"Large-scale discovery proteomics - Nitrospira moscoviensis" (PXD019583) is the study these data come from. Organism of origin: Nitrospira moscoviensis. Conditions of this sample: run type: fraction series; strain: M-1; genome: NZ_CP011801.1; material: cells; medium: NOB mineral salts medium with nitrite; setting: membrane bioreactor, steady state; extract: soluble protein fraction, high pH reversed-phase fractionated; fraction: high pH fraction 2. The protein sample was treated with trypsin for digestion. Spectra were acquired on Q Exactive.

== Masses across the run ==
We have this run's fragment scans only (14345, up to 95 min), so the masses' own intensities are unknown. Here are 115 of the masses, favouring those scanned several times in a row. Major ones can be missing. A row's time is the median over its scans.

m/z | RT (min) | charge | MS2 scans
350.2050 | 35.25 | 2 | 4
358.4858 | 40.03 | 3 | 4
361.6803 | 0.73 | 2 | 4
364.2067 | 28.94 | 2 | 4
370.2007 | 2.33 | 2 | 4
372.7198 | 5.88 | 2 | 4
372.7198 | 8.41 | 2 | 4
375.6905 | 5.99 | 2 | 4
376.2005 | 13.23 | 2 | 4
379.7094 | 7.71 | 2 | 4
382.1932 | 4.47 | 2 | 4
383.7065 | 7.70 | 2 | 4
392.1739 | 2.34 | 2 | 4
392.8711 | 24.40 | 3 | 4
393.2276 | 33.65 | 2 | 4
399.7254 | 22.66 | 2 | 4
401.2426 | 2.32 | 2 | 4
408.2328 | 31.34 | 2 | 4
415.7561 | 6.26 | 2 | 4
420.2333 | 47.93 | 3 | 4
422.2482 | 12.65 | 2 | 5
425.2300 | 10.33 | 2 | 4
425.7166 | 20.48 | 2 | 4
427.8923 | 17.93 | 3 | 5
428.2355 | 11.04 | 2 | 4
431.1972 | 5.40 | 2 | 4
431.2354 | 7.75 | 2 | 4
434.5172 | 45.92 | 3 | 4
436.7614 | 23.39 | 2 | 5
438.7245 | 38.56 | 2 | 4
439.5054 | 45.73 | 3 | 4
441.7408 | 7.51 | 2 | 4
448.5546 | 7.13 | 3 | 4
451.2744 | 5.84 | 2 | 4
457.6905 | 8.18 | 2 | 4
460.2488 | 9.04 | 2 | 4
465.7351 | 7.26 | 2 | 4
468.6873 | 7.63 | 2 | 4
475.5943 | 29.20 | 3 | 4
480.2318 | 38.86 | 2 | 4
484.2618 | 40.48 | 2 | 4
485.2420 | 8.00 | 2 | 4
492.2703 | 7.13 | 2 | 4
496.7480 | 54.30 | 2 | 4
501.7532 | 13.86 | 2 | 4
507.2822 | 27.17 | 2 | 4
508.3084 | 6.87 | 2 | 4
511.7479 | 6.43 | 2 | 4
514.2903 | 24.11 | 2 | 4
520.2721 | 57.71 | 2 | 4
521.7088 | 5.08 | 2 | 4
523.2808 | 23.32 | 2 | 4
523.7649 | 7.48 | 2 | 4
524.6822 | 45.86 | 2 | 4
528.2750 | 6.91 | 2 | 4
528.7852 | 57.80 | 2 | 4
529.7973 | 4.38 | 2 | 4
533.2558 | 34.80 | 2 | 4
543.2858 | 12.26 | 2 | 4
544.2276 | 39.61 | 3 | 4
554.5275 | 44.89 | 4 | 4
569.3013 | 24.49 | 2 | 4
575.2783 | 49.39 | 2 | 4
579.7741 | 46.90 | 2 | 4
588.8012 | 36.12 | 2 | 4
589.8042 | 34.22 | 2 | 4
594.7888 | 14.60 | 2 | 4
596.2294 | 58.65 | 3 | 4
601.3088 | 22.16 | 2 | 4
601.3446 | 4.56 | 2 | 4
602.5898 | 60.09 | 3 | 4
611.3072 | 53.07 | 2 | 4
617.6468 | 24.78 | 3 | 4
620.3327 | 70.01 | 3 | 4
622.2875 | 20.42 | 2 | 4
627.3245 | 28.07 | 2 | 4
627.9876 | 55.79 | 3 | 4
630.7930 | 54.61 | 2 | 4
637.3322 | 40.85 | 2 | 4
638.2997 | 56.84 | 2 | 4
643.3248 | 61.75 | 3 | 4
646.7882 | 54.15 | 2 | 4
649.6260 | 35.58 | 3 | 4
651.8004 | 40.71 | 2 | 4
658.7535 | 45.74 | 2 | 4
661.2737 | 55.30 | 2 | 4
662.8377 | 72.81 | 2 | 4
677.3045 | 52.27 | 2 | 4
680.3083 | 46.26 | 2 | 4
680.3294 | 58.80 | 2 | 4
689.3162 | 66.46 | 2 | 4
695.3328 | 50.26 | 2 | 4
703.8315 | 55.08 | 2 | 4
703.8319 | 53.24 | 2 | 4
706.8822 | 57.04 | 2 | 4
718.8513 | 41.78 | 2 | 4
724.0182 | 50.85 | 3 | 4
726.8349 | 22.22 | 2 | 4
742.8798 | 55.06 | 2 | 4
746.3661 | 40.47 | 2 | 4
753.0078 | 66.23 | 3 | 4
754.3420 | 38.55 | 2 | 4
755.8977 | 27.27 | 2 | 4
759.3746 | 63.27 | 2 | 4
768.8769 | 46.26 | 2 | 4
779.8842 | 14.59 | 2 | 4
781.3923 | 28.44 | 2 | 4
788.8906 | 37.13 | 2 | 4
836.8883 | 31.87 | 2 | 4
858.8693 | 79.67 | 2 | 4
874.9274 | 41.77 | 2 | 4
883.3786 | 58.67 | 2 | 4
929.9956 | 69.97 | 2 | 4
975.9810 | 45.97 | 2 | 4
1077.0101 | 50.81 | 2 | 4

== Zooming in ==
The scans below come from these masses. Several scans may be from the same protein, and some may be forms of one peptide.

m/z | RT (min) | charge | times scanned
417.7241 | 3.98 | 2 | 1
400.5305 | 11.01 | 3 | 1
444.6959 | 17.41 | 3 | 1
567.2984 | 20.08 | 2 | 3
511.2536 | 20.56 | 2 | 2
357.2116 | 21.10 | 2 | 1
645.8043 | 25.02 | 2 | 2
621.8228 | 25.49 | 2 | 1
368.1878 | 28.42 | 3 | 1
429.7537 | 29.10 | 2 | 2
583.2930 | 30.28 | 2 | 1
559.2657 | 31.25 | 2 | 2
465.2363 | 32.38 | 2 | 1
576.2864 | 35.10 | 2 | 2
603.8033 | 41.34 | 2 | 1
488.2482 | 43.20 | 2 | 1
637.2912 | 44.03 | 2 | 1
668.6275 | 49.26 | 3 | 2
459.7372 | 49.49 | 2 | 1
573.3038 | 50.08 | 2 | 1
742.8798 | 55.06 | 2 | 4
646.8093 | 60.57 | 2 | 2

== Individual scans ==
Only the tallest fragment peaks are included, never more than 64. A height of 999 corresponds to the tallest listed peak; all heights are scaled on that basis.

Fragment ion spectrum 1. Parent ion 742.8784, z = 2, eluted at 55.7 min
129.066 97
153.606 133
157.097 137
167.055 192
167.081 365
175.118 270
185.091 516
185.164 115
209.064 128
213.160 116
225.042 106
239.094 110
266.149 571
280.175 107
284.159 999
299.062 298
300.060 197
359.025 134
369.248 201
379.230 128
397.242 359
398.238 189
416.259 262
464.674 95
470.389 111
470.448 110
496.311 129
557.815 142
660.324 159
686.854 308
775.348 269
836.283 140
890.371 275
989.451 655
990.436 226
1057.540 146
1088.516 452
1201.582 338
Peptide: PSVLVVDDEDQIR (confidence 99%)
Source protein: Signal transduction response regulator, receiver domain (NITMOv2_0172, A0A0K2G7M4)
Identified fragments: 157.097 [a2], 167.081 [b2-H2O], 175.118 [y1], 185.091 [b2], 185.164 [VL-CO internal], 213.160 [VL internal], 266.149 [b3-H2O], 284.159 [b3], 369.248 [a4], 379.230 [b4-H2O], 397.242 [b4], 416.259 [y3], 496.311 [b5], 660.324 [y5], 775.348 [y6], 890.371 [y7], 989.451 [y8], 1088.516 [y9], 1201.582 [y10]

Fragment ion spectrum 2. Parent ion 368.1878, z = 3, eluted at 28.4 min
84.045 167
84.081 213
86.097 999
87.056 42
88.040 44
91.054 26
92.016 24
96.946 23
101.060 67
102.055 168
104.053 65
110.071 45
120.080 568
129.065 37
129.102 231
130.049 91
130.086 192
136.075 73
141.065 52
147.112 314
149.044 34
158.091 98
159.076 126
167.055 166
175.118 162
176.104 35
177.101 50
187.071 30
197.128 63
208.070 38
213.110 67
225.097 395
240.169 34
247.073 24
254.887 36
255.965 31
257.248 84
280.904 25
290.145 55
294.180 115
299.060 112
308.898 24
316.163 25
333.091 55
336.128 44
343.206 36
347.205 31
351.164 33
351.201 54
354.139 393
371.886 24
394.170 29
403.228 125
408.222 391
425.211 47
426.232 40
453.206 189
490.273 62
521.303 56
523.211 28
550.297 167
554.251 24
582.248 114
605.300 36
Peptide: SHEVEIGGFK (confidence 99%)
Source protein: 2-dehydro-3-deoxyphosphooctonate aldolase (kdsA, A0A0K2GGE4)
Identified fragments: 84.045 [E-H2O immonium], 84.081 [K-NH3 immonium], 86.097 [L/I immonium], 102.055 [E immonium], 110.071 [H immonium], 120.080 [F immonium], 129.102 [y1-H2O], 130.086 [y1-NH3], 147.112 [y1], 176.104 [y3^2], 225.097 [b2], 294.180 [y2], 336.128 [b3-H2O], 351.201 [y3], 354.139 [b3], 408.222 [y4], 425.211 [a4], 453.206 [b4], 521.303 [y5], 554.251 [a5], 582.248 [b5]

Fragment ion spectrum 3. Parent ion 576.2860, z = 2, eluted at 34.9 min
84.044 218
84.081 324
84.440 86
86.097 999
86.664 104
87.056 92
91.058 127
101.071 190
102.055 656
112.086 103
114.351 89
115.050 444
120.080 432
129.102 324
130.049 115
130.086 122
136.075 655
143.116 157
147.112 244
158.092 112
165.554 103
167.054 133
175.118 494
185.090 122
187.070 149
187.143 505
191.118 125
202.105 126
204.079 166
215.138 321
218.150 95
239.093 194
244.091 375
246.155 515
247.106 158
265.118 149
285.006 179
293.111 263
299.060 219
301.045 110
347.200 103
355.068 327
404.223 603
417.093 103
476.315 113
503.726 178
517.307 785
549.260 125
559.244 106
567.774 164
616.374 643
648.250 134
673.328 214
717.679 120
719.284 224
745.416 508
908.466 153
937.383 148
Peptide: GGEYEVIGTAR (confidence 99%)
Source protein: DUF1653 domain-containing protein (NITMOv2_4809, A0A0K2GKM0)
Identified fragments: 84.044 [E-H2O immonium], 86.097 [L/I immonium], 87.056 [a2], 102.055 [E immonium], 112.086 [R-NH3 immonium], 115.050 [b2], 136.075 [Y immonium], 158.092 [y1-NH3], 175.118 [y1], 187.070 [GE internal], 244.091 [b3], 246.155 [y2], 265.118 [EY-CO internal], 293.111 [EY internal], 347.200 [y3], 404.223 [y4], 517.307 [y5], 567.774 [prec-NH3^2], 616.374 [y6], 745.416 [y7]

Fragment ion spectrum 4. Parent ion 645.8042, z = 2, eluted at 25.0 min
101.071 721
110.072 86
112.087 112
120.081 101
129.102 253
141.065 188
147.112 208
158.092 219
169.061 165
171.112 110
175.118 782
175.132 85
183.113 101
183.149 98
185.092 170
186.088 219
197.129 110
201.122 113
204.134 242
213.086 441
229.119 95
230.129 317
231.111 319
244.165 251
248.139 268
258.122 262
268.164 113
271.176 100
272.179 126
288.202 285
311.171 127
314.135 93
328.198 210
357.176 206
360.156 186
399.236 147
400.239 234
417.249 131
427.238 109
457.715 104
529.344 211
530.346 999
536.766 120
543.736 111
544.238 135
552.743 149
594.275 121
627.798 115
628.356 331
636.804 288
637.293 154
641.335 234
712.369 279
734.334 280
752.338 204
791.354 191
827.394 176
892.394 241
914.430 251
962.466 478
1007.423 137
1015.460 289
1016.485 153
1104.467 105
Peptide: QFTSDASHELR (confidence 99%)
Source protein: histidine kinase (cztS, A0A0K2G7R8)
Identified fragments: 101.071 [a1], 110.072 [H immonium], 112.087 [R-NH3 immonium], 120.081 [F immonium], 158.092 [y1-NH3], 175.118 [y1], 248.139 [a2], 258.122 [b2-H2O], 271.176 [y2-NH3], 288.202 [y2], 360.156 [b3-NH3], 399.236 [y3-H2O], 417.249 [y3], 457.715 [y8^2], 636.804 [prec-H2O^2], 637.293 [prec-NH3^2], 641.335 [y5], 712.369 [y6], 827.394 [y7], 914.430 [y8]

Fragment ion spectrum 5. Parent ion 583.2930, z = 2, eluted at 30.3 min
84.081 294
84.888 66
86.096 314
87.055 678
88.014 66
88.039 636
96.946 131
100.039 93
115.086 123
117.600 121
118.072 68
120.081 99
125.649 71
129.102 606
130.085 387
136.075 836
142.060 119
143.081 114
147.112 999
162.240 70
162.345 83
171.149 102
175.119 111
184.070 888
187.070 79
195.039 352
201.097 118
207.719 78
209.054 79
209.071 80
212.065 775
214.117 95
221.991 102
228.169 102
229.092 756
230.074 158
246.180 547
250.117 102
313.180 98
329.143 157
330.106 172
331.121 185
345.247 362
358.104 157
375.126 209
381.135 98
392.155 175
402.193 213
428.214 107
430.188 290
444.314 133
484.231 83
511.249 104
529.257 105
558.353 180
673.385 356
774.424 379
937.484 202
Peptide: NNYTDNVVVK (confidence 99%)
Source protein: Tll0287-like domain-containing protein (NITMOv2_1038, A0A0K2G9E0)
Identified fragments: 84.081 [K-NH3 immonium], 87.055 [a1], 88.039 [D immonium], 129.102 [y1-H2O], 130.085 [y1-NH3], 136.075 [Y immonium], 147.112 [y1], 201.097 [a2], 212.065 [b2-NH3], 214.117 [NV internal], 228.169 [y2-H2O], 229.092 [b2], 230.074 [DN internal], 246.180 [y2], 329.143 [DNV internal], 331.121 [TDN internal], 345.247 [y3], 375.126 [b3-NH3], 392.155 [b3], 428.214 [DNVV internal], 430.188 [TDNV internal], 444.314 [y4], 558.353 [y5], 673.385 [y6], 774.424 [y7], 937.484 [y8]

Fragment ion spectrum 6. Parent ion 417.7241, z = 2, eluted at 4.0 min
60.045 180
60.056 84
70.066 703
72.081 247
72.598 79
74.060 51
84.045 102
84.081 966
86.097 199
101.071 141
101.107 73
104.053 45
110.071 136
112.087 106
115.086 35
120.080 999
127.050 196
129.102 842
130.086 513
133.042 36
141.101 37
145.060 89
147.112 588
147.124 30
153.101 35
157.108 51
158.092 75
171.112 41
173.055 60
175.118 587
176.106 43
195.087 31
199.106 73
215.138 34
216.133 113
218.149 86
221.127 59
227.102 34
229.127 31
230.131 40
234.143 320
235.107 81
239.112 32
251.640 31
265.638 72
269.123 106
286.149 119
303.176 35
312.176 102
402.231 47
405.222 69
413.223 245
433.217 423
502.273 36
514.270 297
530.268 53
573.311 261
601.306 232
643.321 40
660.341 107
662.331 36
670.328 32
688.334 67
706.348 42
Peptide: REFPASK (confidence 99%)
Source protein: Signal transduction response regulator, receiver domain (NITMOv2_0172, A0A0K2G7M4)
Identified fragments: 60.045 [S immonium], 70.066 [P immonium], 84.045 [E-H2O immonium], 84.081 [K-NH3 immonium], 101.107 [K immonium], 112.087 [R-NH3 immonium], 120.080 [F immonium], 129.102 [y1-H2O], 130.086 [y1-NH3], 147.112 [y1], 216.133 [y2-H2O], 234.143 [y2], 265.638 [b4^2], 269.123 [b2-NH3], 286.149 [b2], 402.231 [y4], 405.222 [a3], 433.217 [b3], 502.273 [a4], 530.268 [b4], 573.311 [a5], 601.306 [b5], 660.341 [a6], 670.328 [b6-H2O], 688.334 [b6]

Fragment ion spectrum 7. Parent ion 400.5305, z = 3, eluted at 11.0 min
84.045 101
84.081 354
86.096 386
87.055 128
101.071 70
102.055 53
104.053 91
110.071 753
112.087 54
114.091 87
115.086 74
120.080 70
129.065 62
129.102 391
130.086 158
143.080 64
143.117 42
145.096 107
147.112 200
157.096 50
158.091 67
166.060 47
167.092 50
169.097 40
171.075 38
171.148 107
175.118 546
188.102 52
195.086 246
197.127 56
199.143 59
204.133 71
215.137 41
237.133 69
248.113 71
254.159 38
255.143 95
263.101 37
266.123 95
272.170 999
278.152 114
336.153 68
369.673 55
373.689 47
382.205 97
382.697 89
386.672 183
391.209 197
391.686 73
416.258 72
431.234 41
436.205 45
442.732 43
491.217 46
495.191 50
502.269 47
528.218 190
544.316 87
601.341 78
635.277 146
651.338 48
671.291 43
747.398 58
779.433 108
Peptide: NTLVHGGGGEMK (confidence 90%)
Source protein: Serine/threonine-protein kinase RsbT (rsbT, A0A0K2GEQ4)
Identified fragments: 84.045 [E-H2O immonium], 84.081 [K-NH3 immonium], 86.096 [L/I immonium], 87.055 [a1], 102.055 [E immonium], 104.053 [M immonium], 110.071 [H immonium], 129.102 [y1-H2O], 130.086 [y1-NH3], 147.112 [y1], 188.102 [a2], 278.152 [y2], 386.672 [y8^2], 436.205 [y9^2], 635.277 [y7]

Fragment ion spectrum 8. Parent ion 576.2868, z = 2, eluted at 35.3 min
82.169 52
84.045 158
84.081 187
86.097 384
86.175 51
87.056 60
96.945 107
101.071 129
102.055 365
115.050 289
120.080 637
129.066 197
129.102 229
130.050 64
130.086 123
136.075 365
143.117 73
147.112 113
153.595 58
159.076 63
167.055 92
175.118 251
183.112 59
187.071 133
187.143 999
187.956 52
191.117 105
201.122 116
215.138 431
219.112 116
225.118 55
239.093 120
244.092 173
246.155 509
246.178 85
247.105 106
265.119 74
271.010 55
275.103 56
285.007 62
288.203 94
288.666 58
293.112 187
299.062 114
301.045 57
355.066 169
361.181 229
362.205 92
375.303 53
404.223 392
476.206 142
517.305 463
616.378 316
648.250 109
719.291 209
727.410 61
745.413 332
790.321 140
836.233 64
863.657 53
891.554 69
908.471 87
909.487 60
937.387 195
Same precursor as scan 3 and at about the same time. Shared peaks include scan 3's b2, b3, y1, y2, y4, y5, y6 and y7.
Peptide: GGEYEVIGTAR (confidence 99%)
Source protein: DUF1653 domain-containing protein (NITMOv2_4809, A0A0K2GKM0)
Identified fragments: 84.045 [E-H2O immonium], 86.097 [L/I immonium], 87.056 [a2], 102.055 [E immonium], 115.050 [b2], 136.075 [Y immonium], 175.118 [y1], 244.092 [b3], 246.155 [y2], 404.223 [y4], 517.305 [y5], 616.378 [y6], 727.410 [y7-H2O], 745.413 [y7], 908.471 [y8]

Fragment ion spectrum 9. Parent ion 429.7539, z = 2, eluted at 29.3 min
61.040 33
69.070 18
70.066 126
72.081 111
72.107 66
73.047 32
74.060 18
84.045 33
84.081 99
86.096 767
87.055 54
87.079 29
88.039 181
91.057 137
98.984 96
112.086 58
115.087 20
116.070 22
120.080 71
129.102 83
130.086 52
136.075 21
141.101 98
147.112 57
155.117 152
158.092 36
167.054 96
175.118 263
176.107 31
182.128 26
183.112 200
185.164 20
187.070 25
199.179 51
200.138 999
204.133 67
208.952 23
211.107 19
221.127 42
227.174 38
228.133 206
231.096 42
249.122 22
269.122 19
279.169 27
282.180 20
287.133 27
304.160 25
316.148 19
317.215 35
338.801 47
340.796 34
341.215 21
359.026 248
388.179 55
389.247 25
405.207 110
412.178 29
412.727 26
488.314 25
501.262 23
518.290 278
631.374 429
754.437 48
Peptide: NIILTER (confidence 99%)
Source protein: 2-dehydro-3-deoxyphosphooctonate aldolase (kdsA, A0A0K2GGE4)
Identified fragments: 74.060 [T immonium], 84.045 [E-H2O immonium], 86.096 [L/I immonium], 87.055 [a1], 112.086 [R-NH3 immonium], 158.092 [y1-NH3], 175.118 [y1], 199.179 [II-CO internal], 200.138 [a2], 211.107 [b2-NH3], 227.174 [II internal], 228.133 [b2], 231.096 [TE internal], 287.133 [y2-NH3], 304.160 [y2], 341.215 [b3], 388.179 [y3-NH3], 405.207 [y3], 501.262 [y4-NH3], 518.290 [y4], 631.374 [y5]

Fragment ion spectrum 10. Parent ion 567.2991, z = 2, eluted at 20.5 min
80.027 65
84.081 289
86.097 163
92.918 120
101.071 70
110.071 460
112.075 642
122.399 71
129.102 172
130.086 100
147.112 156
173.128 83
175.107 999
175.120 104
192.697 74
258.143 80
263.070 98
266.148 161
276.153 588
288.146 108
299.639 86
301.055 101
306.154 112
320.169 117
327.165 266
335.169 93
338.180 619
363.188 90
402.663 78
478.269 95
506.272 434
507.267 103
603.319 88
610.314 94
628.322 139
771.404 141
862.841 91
Peptide: TVHPAPPAST[+27.9949]K (confidence 60%) / TVHPAPPASTK[+27.9949] (confidence 20%) / TVHPAPPAS[+27.9949]TK (confidence 10%)
The fragments leave the site open.
Source protein: Putative monohem cytochrome c (NITMOv2_3641, A0A0K2GGE8)
Identified fragments (top candidate): 84.081 [K-NH3 immonium], 110.071 [H immonium], 129.102 [y1-H2O], 130.086 [y1-NH3], 147.112 [y1], 173.128 [a2], 258.143 [y2-H2O], 266.148 [PAP internal], 276.153 [y2], 306.154 [y6-NH3^2], 320.169 [b3-H2O], 338.180 [b3], 363.188 [y3], 506.272 [b5], 603.319 [b6], 610.314 [y6-H2O], 628.322 [y6], 771.404 [b8]

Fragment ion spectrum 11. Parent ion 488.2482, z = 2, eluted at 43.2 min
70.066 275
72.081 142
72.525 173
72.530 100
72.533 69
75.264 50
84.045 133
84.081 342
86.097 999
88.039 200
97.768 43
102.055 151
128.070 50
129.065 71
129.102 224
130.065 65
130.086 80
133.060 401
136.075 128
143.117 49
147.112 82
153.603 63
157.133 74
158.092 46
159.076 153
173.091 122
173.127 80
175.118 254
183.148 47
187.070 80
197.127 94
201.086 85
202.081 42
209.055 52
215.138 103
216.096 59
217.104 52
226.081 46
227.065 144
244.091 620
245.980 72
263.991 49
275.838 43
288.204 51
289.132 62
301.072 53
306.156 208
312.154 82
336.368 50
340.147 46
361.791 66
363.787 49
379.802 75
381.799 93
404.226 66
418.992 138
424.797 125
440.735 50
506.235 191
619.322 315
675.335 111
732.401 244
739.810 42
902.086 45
Peptide: DQILAEMR (confidence 99%)
Source protein: Cytochrome c (NITMOv2_3980, A0A0K2GHM1)
Identified fragments: 84.045 [E-H2O immonium], 86.097 [L/I immonium], 88.039 [a1], 102.055 [E immonium], 158.092 [y1-NH3], 173.091 [AE-CO internal], 175.118 [y1], 201.086 [AE internal], 216.096 [a2], 226.081 [b2-H2O], 227.065 [b2-NH3], 244.091 [b2], 289.132 [y2-NH3], 306.156 [y2], 340.147 [b3-NH3], 506.235 [y4], 619.322 [y5], 732.401 [y6]

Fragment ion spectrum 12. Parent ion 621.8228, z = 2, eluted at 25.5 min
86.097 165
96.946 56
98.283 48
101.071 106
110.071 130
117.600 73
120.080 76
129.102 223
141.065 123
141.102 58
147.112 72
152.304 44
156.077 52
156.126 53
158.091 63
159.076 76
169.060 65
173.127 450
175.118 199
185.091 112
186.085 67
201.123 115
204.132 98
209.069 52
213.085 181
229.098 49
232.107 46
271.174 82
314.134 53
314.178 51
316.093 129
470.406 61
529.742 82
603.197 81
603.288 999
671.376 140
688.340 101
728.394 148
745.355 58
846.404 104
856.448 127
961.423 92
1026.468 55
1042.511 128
Peptide: not identified

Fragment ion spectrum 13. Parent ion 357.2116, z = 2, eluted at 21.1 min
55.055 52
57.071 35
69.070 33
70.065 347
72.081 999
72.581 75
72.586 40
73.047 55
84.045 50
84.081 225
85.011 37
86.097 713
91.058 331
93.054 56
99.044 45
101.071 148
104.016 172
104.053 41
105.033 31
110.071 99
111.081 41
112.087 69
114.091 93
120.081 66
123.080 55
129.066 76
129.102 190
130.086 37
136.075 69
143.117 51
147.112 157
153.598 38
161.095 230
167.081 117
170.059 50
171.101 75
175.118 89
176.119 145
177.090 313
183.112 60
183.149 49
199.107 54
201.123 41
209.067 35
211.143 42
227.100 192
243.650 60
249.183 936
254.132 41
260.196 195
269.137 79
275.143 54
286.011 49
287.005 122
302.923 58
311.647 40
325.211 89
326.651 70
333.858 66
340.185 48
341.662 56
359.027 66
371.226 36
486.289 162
Peptide: GAVPELK (confidence 85%)
Source protein: Putative Peptidase M16 (NITMOv2_4602, A0A0K2GJE6)
Identified fragments: 70.065 [P immonium], 72.081 [V immonium], 84.045 [E-H2O immonium], 84.081 [K-NH3 immonium], 86.097 [L/I immonium], 101.071 [a2], 129.066 [b2], 129.102 [y1-H2O], 130.086 [y1-NH3], 147.112 [y1], 243.650 [y4^2], 260.196 [y2], 340.185 [PEL internal], 371.226 [y3-H2O], 486.289 [y4]

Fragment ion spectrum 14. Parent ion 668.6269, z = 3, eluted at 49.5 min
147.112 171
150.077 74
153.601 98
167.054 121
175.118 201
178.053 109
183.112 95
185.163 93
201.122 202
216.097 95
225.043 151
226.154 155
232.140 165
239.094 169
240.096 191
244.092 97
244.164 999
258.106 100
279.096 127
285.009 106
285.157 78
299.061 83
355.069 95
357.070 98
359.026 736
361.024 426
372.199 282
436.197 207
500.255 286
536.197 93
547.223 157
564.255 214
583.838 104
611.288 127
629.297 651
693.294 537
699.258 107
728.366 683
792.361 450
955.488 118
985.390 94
Peptide: YDQEYTNANIVEQGM[+15.9949]GR (confidence 99%)
Source protein: Putative monohem cytochrome c (NITMOv2_3641, A0A0K2GGE8)
Identified fragments: 175.118 [y1], 232.140 [y2], 279.096 [b2], 372.199 [y4-CH4SO], 436.197 [y4], 500.255 [y5-CH4SO], 536.197 [b4], 547.223 [y5-NH3], 564.255 [y5], 629.297 [y6-CH4SO], 693.294 [y6], 699.258 [b5], 728.366 [y7-CH4SO], 792.361 [y7], 955.488 [y9-CH4SO], 985.390 [b8]

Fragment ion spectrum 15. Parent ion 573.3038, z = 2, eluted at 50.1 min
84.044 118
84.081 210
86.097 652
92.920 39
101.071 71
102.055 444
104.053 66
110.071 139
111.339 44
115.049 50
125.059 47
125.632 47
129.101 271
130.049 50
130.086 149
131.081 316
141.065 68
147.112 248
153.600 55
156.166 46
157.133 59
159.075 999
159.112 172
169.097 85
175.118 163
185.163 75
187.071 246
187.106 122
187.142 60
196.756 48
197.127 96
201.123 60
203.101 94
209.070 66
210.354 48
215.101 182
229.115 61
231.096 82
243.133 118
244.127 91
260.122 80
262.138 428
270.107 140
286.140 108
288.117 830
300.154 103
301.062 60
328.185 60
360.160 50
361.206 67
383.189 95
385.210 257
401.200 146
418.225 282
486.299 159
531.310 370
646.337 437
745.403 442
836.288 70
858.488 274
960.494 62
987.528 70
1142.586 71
Peptide: TGELVDLGVDK (confidence 99%)
Source protein: Protein RecA (recA, A0A0K2GE94)
Identified fragments: 84.044 [E-H2O immonium], 84.081 [K-NH3 immonium], 86.097 [L/I immonium], 102.055 [E immonium], 129.101 [y1-H2O], 130.086 [y1-NH3], 131.081 [a2], 141.065 [b2-H2O], 147.112 [y1], 159.075 [b2], 187.071 [GE internal], 187.106 [VD-CO internal], 201.123 [DL-CO internal], 215.101 [VD internal], 229.115 [DL internal], 243.133 [EL internal], 244.127 [y2-H2O], 260.122 [a3], 262.138 [y2], 270.107 [b3-H2O], 286.140 [DLG internal], 288.117 [b3], 300.154 [GEL internal], 328.185 [LVD internal], 361.206 [y3], 383.189 [b4-H2O], 401.200 [b4], 418.225 [y4], 531.310 [y5], 646.337 [y6], 745.403 [y7], 858.488 [y8], 987.528 [y9]

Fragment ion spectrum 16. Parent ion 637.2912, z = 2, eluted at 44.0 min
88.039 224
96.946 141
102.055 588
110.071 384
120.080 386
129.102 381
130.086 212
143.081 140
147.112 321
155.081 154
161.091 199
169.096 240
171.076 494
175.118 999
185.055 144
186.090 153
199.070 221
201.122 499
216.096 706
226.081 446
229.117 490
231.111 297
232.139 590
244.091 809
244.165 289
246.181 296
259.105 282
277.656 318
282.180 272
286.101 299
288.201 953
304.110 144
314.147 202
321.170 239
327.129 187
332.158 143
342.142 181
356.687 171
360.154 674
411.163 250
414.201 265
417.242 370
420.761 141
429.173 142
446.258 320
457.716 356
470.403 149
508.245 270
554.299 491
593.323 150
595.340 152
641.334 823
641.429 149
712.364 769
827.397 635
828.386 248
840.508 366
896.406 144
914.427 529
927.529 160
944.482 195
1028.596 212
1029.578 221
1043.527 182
Against scan 4, this peptide measures about 17.03 Da lighter. The peaks in common include scan 4's y1, y2, y3, y5, y6, y7, y8 and y8^2.
Peptide: [-17.0265]-QFTSDASHELR (confidence 99%)
Source protein: histidine kinase (cztS, A0A0K2G7R8)
Identified fragments: 88.039 [D immonium], 102.055 [E immonium], 110.071 [H immonium], 120.080 [F immonium], 175.118 [y1], 231.111 [a2], 259.105 [b2], 286.101 [TSD-H2O internal], 288.201 [y2], 304.110 [TSD internal], 321.170 [y5^2], 332.158 [a3], 342.142 [b3-H2O], 356.687 [y6^2], 360.154 [b3], 411.163 [DASH internal], 414.201 [y7^2], 417.242 [y3], 429.173 [b8^2], 457.716 [y8^2], 508.245 [y9^2], 554.299 [y4], 641.334 [y5], 712.364 [y6], 827.397 [y7], 896.406 [y8-H2O], 914.427 [y8]

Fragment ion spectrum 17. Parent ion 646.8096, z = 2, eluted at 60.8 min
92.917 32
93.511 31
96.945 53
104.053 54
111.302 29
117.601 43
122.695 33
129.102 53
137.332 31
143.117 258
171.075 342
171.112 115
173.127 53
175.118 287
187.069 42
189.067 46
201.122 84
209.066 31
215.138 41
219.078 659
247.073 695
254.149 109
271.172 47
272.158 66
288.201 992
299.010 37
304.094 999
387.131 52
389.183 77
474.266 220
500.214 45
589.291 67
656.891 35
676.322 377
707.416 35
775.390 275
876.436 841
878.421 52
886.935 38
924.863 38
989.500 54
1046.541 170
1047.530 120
Peptide: DMGITVSDADLR (confidence 99%)
Source protein: Putative Peptidyl-prolyl cis-trans isomerase D (NITMOv2_0866, A0A0K2G8J9)
Identified fragments: 104.053 [M immonium], 143.117 [GI-CO internal], 171.112 [GI internal], 173.127 [TV-CO internal], 175.118 [y1], 187.069 [DA internal], 189.067 [MG internal], 201.122 [TV internal], 215.138 [IT internal], 219.078 [a2], 247.073 [b2], 254.149 [GIT-H2O internal], 271.172 [y2-NH3], 272.158 [GIT internal], 288.201 [y2], 304.094 [b3], 474.266 [y4], 500.214 [b5-H2O], 589.291 [y5], 676.322 [y6], 775.390 [y7], 876.436 [y8], 1046.541 [y10]

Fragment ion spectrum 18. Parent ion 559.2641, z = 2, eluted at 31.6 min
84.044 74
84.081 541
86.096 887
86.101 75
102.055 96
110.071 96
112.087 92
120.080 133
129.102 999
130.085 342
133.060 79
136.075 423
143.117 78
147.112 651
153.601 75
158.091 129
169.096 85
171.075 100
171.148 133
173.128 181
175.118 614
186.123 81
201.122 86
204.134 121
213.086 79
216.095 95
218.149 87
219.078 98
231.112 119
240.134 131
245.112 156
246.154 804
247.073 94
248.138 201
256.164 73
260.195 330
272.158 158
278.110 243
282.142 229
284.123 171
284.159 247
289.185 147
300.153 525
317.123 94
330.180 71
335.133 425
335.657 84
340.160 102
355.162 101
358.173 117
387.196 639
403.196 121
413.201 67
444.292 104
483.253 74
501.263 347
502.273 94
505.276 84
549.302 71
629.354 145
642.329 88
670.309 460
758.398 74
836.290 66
Peptide: YNGIPADPDR (confidence 95%)
Source protein: Aminotransferase (NITMOv2_4823, A0A0K2GJS5)
Identified fragments: 86.096 [L/I immonium], 112.087 [R-NH3 immonium], 136.075 [Y immonium], 158.091 [y1-NH3], 175.118 [y1], 278.110 [b2], 284.123 [PAD internal], 317.123 [b3-H2O], 335.133 [b3], 335.657 [y6^2], 387.196 [y3], 670.309 [y6]

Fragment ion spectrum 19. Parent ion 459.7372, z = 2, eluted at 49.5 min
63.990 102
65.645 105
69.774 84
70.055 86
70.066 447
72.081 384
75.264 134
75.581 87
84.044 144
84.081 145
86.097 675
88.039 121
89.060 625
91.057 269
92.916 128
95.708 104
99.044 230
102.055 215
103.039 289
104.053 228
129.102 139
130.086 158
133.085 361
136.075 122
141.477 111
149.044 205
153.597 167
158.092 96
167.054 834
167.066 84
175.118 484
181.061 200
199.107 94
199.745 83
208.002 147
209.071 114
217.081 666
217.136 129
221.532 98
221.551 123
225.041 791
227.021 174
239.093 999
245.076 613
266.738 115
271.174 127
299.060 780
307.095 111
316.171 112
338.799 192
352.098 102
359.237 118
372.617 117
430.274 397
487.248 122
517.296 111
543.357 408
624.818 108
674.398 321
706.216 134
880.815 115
Peptide: DEMLAALR (confidence 99%)
Source protein: Putative Peptidase M16 (NITMOv2_4602, A0A0K2GJE6)
Identified fragments: 84.044 [E-H2O immonium], 86.097 [L/I immonium], 88.039 [a1], 102.055 [E immonium], 104.053 [M immonium], 158.092 [y1-NH3], 175.118 [y1], 217.081 [a2], 245.076 [b2], 271.174 [y2-NH3], 359.237 [y3], 430.274 [y4], 543.357 [y5], 674.398 [y6]

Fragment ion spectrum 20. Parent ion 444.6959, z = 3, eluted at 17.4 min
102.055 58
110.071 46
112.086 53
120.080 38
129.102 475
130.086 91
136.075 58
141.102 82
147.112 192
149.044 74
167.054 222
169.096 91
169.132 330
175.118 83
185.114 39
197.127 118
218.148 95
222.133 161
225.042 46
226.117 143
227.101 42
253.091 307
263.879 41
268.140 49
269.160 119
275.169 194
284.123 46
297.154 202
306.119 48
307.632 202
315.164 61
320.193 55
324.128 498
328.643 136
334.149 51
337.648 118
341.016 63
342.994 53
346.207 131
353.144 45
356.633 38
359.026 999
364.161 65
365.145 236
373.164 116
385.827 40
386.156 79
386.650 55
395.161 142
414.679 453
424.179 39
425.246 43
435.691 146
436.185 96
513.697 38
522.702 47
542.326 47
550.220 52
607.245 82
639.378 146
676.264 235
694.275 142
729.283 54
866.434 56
Peptide: no peptide assigned
Part of the spectrum fits: DHAPEGSPVPAGAK, charge 3, m/z 444.89; its peaks: 147.112 [y1], 218.148 [y2], 253.091 [b2], 275.169 [y3], 324.128 [b3], 346.207 [y4], 542.326 [y6], 607.245 [b6], 639.378 [y7], 694.275 [b7]

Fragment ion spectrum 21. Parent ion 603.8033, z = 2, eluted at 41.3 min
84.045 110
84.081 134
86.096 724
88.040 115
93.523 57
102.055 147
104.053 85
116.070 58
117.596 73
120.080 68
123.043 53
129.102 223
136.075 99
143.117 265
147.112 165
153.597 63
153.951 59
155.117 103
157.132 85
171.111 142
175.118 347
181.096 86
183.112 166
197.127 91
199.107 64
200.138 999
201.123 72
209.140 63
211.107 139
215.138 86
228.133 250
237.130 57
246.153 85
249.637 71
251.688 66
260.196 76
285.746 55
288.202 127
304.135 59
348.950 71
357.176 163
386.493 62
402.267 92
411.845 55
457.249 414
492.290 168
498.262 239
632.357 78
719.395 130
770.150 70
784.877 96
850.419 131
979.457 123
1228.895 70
Peptide: NLEMSTEAAIK (confidence 99%)
Source protein: Transglycosylase SLT domain-containing protein (NITMOv2_0412, A0A0K2G7B5)
Identified fragments: 84.045 [E-H2O immonium], 84.081 [K-NH3 immonium], 86.096 [L/I immonium], 102.055 [E immonium], 104.053 [M immonium], 129.102 [y1-H2O], 147.112 [y1], 200.138 [a2], 211.107 [b2-NH3], 228.133 [b2], 260.196 [y2], 357.176 [b3], 402.267 [y4], 632.357 [y6], 719.395 [y7], 850.419 [y8], 979.457 [y9]

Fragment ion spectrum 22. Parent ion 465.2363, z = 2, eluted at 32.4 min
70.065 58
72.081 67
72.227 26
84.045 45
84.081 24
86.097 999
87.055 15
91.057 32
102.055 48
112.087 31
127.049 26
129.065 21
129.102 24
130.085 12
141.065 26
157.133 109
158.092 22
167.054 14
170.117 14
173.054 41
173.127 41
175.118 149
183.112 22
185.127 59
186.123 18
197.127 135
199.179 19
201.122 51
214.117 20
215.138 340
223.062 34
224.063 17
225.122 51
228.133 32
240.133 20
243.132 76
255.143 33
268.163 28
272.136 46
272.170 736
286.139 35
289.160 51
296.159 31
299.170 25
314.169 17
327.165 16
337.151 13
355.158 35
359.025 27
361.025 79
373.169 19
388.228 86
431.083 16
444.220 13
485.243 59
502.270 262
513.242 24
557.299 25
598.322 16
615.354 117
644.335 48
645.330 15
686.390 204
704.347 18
Peptide: GDLSLGDPR (confidence 99%)
Source protein: Putative Peptidase M16 (NITMOv2_4602, A0A0K2GJE6)
Identified fragments: 70.065 [P immonium], 86.097 [L/I immonium], 112.087 [R-NH3 immonium], 158.092 [y1-NH3], 173.054 [b2], 173.127 [LS-CO internal], 175.118 [y1], 183.112 [LS-H2O internal], 201.122 [LS internal], 255.143 [y2-NH3], 272.170 [y2], 286.139 [b3], 355.158 [b4-H2O], 373.169 [b4], 444.220 [y4], 557.299 [y5], 644.335 [y6]

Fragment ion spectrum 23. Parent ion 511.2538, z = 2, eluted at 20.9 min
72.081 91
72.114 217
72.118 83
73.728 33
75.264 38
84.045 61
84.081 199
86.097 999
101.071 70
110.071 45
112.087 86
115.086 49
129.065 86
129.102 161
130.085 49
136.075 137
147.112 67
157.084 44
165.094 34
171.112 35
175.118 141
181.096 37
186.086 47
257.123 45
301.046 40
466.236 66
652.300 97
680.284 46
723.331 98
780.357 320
Peptide: GAIGAGEYQR (confidence 99%)
Source protein: Uncharacterized protein (NITMOv2_1626, A0A0K2GAS9)
Identified fragments: 84.045 [E-H2O immonium], 86.097 [L/I immonium], 101.071 [a2], 112.087 [R-NH3 immonium], 129.065 [b2], 136.075 [Y immonium], 171.112 [IG internal], 175.118 [y1], 186.086 [GAG internal], 466.236 [y3], 652.300 [y5], 723.331 [y6], 780.357 [y7]

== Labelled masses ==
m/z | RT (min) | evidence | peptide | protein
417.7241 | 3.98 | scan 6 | REFPASK | Signal transduction response regulator, receiver domain (A0A0K2G7M4)
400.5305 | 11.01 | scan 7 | NTLVHGGGGEMK | rsbT
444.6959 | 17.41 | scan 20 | unlabelled | -
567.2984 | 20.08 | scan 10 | TVHPAPPAST[+27.9949]K (site uncertain) | Putative monohem cytochrome c (A0A0K2GGE8)
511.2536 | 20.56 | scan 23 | GAIGAGEYQR | Uncharacterized protein (A0A0K2GAS9)
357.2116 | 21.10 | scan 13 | GAVPELK | Putative Peptidase M16 (A0A0K2GJE6)
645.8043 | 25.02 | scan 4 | QFTSDASHELR | cztS
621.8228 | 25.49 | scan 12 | unlabelled | -
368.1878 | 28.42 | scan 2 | SHEVEIGGFK | kdsA
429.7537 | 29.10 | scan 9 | NIILTER | kdsA
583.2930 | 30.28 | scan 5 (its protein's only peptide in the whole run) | NNYTDNVVVK | Tll0287-like domain-containing protein (A0A0K2G9E0) (rests on one peptide)
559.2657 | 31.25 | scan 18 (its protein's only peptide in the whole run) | YNGIPADPDR | Aminotransferase (A0A0K2GJS5) (rests on one peptide)
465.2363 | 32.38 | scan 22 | GDLSLGDPR | Putative Peptidase M16 (A0A0K2GJE6)
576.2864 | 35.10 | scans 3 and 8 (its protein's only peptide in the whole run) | GGEYEVIGTAR | DUF1653 domain-containing protein (A0A0K2GKM0) (rests on one peptide)
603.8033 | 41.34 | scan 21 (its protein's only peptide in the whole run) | NLEMSTEAAIK | Transglycosylase SLT domain-containing protein (A0A0K2G7B5) (rests on one peptide)
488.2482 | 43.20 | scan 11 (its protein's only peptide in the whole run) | DQILAEMR | Cytochrome c (A0A0K2GHM1) (rests on one peptide)
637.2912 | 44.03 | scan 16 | [-17.0265]-QFTSDASHELR | cztS
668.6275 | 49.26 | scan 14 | YDQEYTNANIVEQGM[+15.9949]GR | Putative monohem cytochrome c (A0A0K2GGE8)
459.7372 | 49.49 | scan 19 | DEMLAALR | Putative Peptidase M16 (A0A0K2GJE6)
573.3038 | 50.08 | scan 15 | TGELVDLGVDK | recA
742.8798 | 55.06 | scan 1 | PSVLVVDDEDQIR | Signal transduction response regulator, receiver domain (A0A0K2G7M4)
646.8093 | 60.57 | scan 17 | DMGITVSDADLR | Putative Peptidyl-prolyl cis-trans isomerase D (A0A0K2G8J9)

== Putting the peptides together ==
- Scans 1 and 6: 2 peptides of Signal transduction response regulator, receiver domain (NITMOv2_0172, A0A0K2G7M4). These scans cover residues 2-14 and 69-75 of its 123 residues.
- Scans 2 and 9: 2 peptides of 2-dehydro-3-deoxyphosphooctonate aldolase (kdsA, A0A0K2GGE4). These scans cover residues 2-11 and 161-167 of its 275 residues.
- Scans 10 and 14: 2 peptides of Putative monohem cytochrome c (NITMOv2_3641, A0A0K2GGE8). These scans cover residues 173-183 and 206-222 of its 345 residues.
- Scans 13, 19 and 22: 3 peptides of Putative Peptidase M16 (NITMOv2_4602, A0A0K2GJE6). These scans cover residues 37-45, 252-259 and 268-274 of its 492 residues.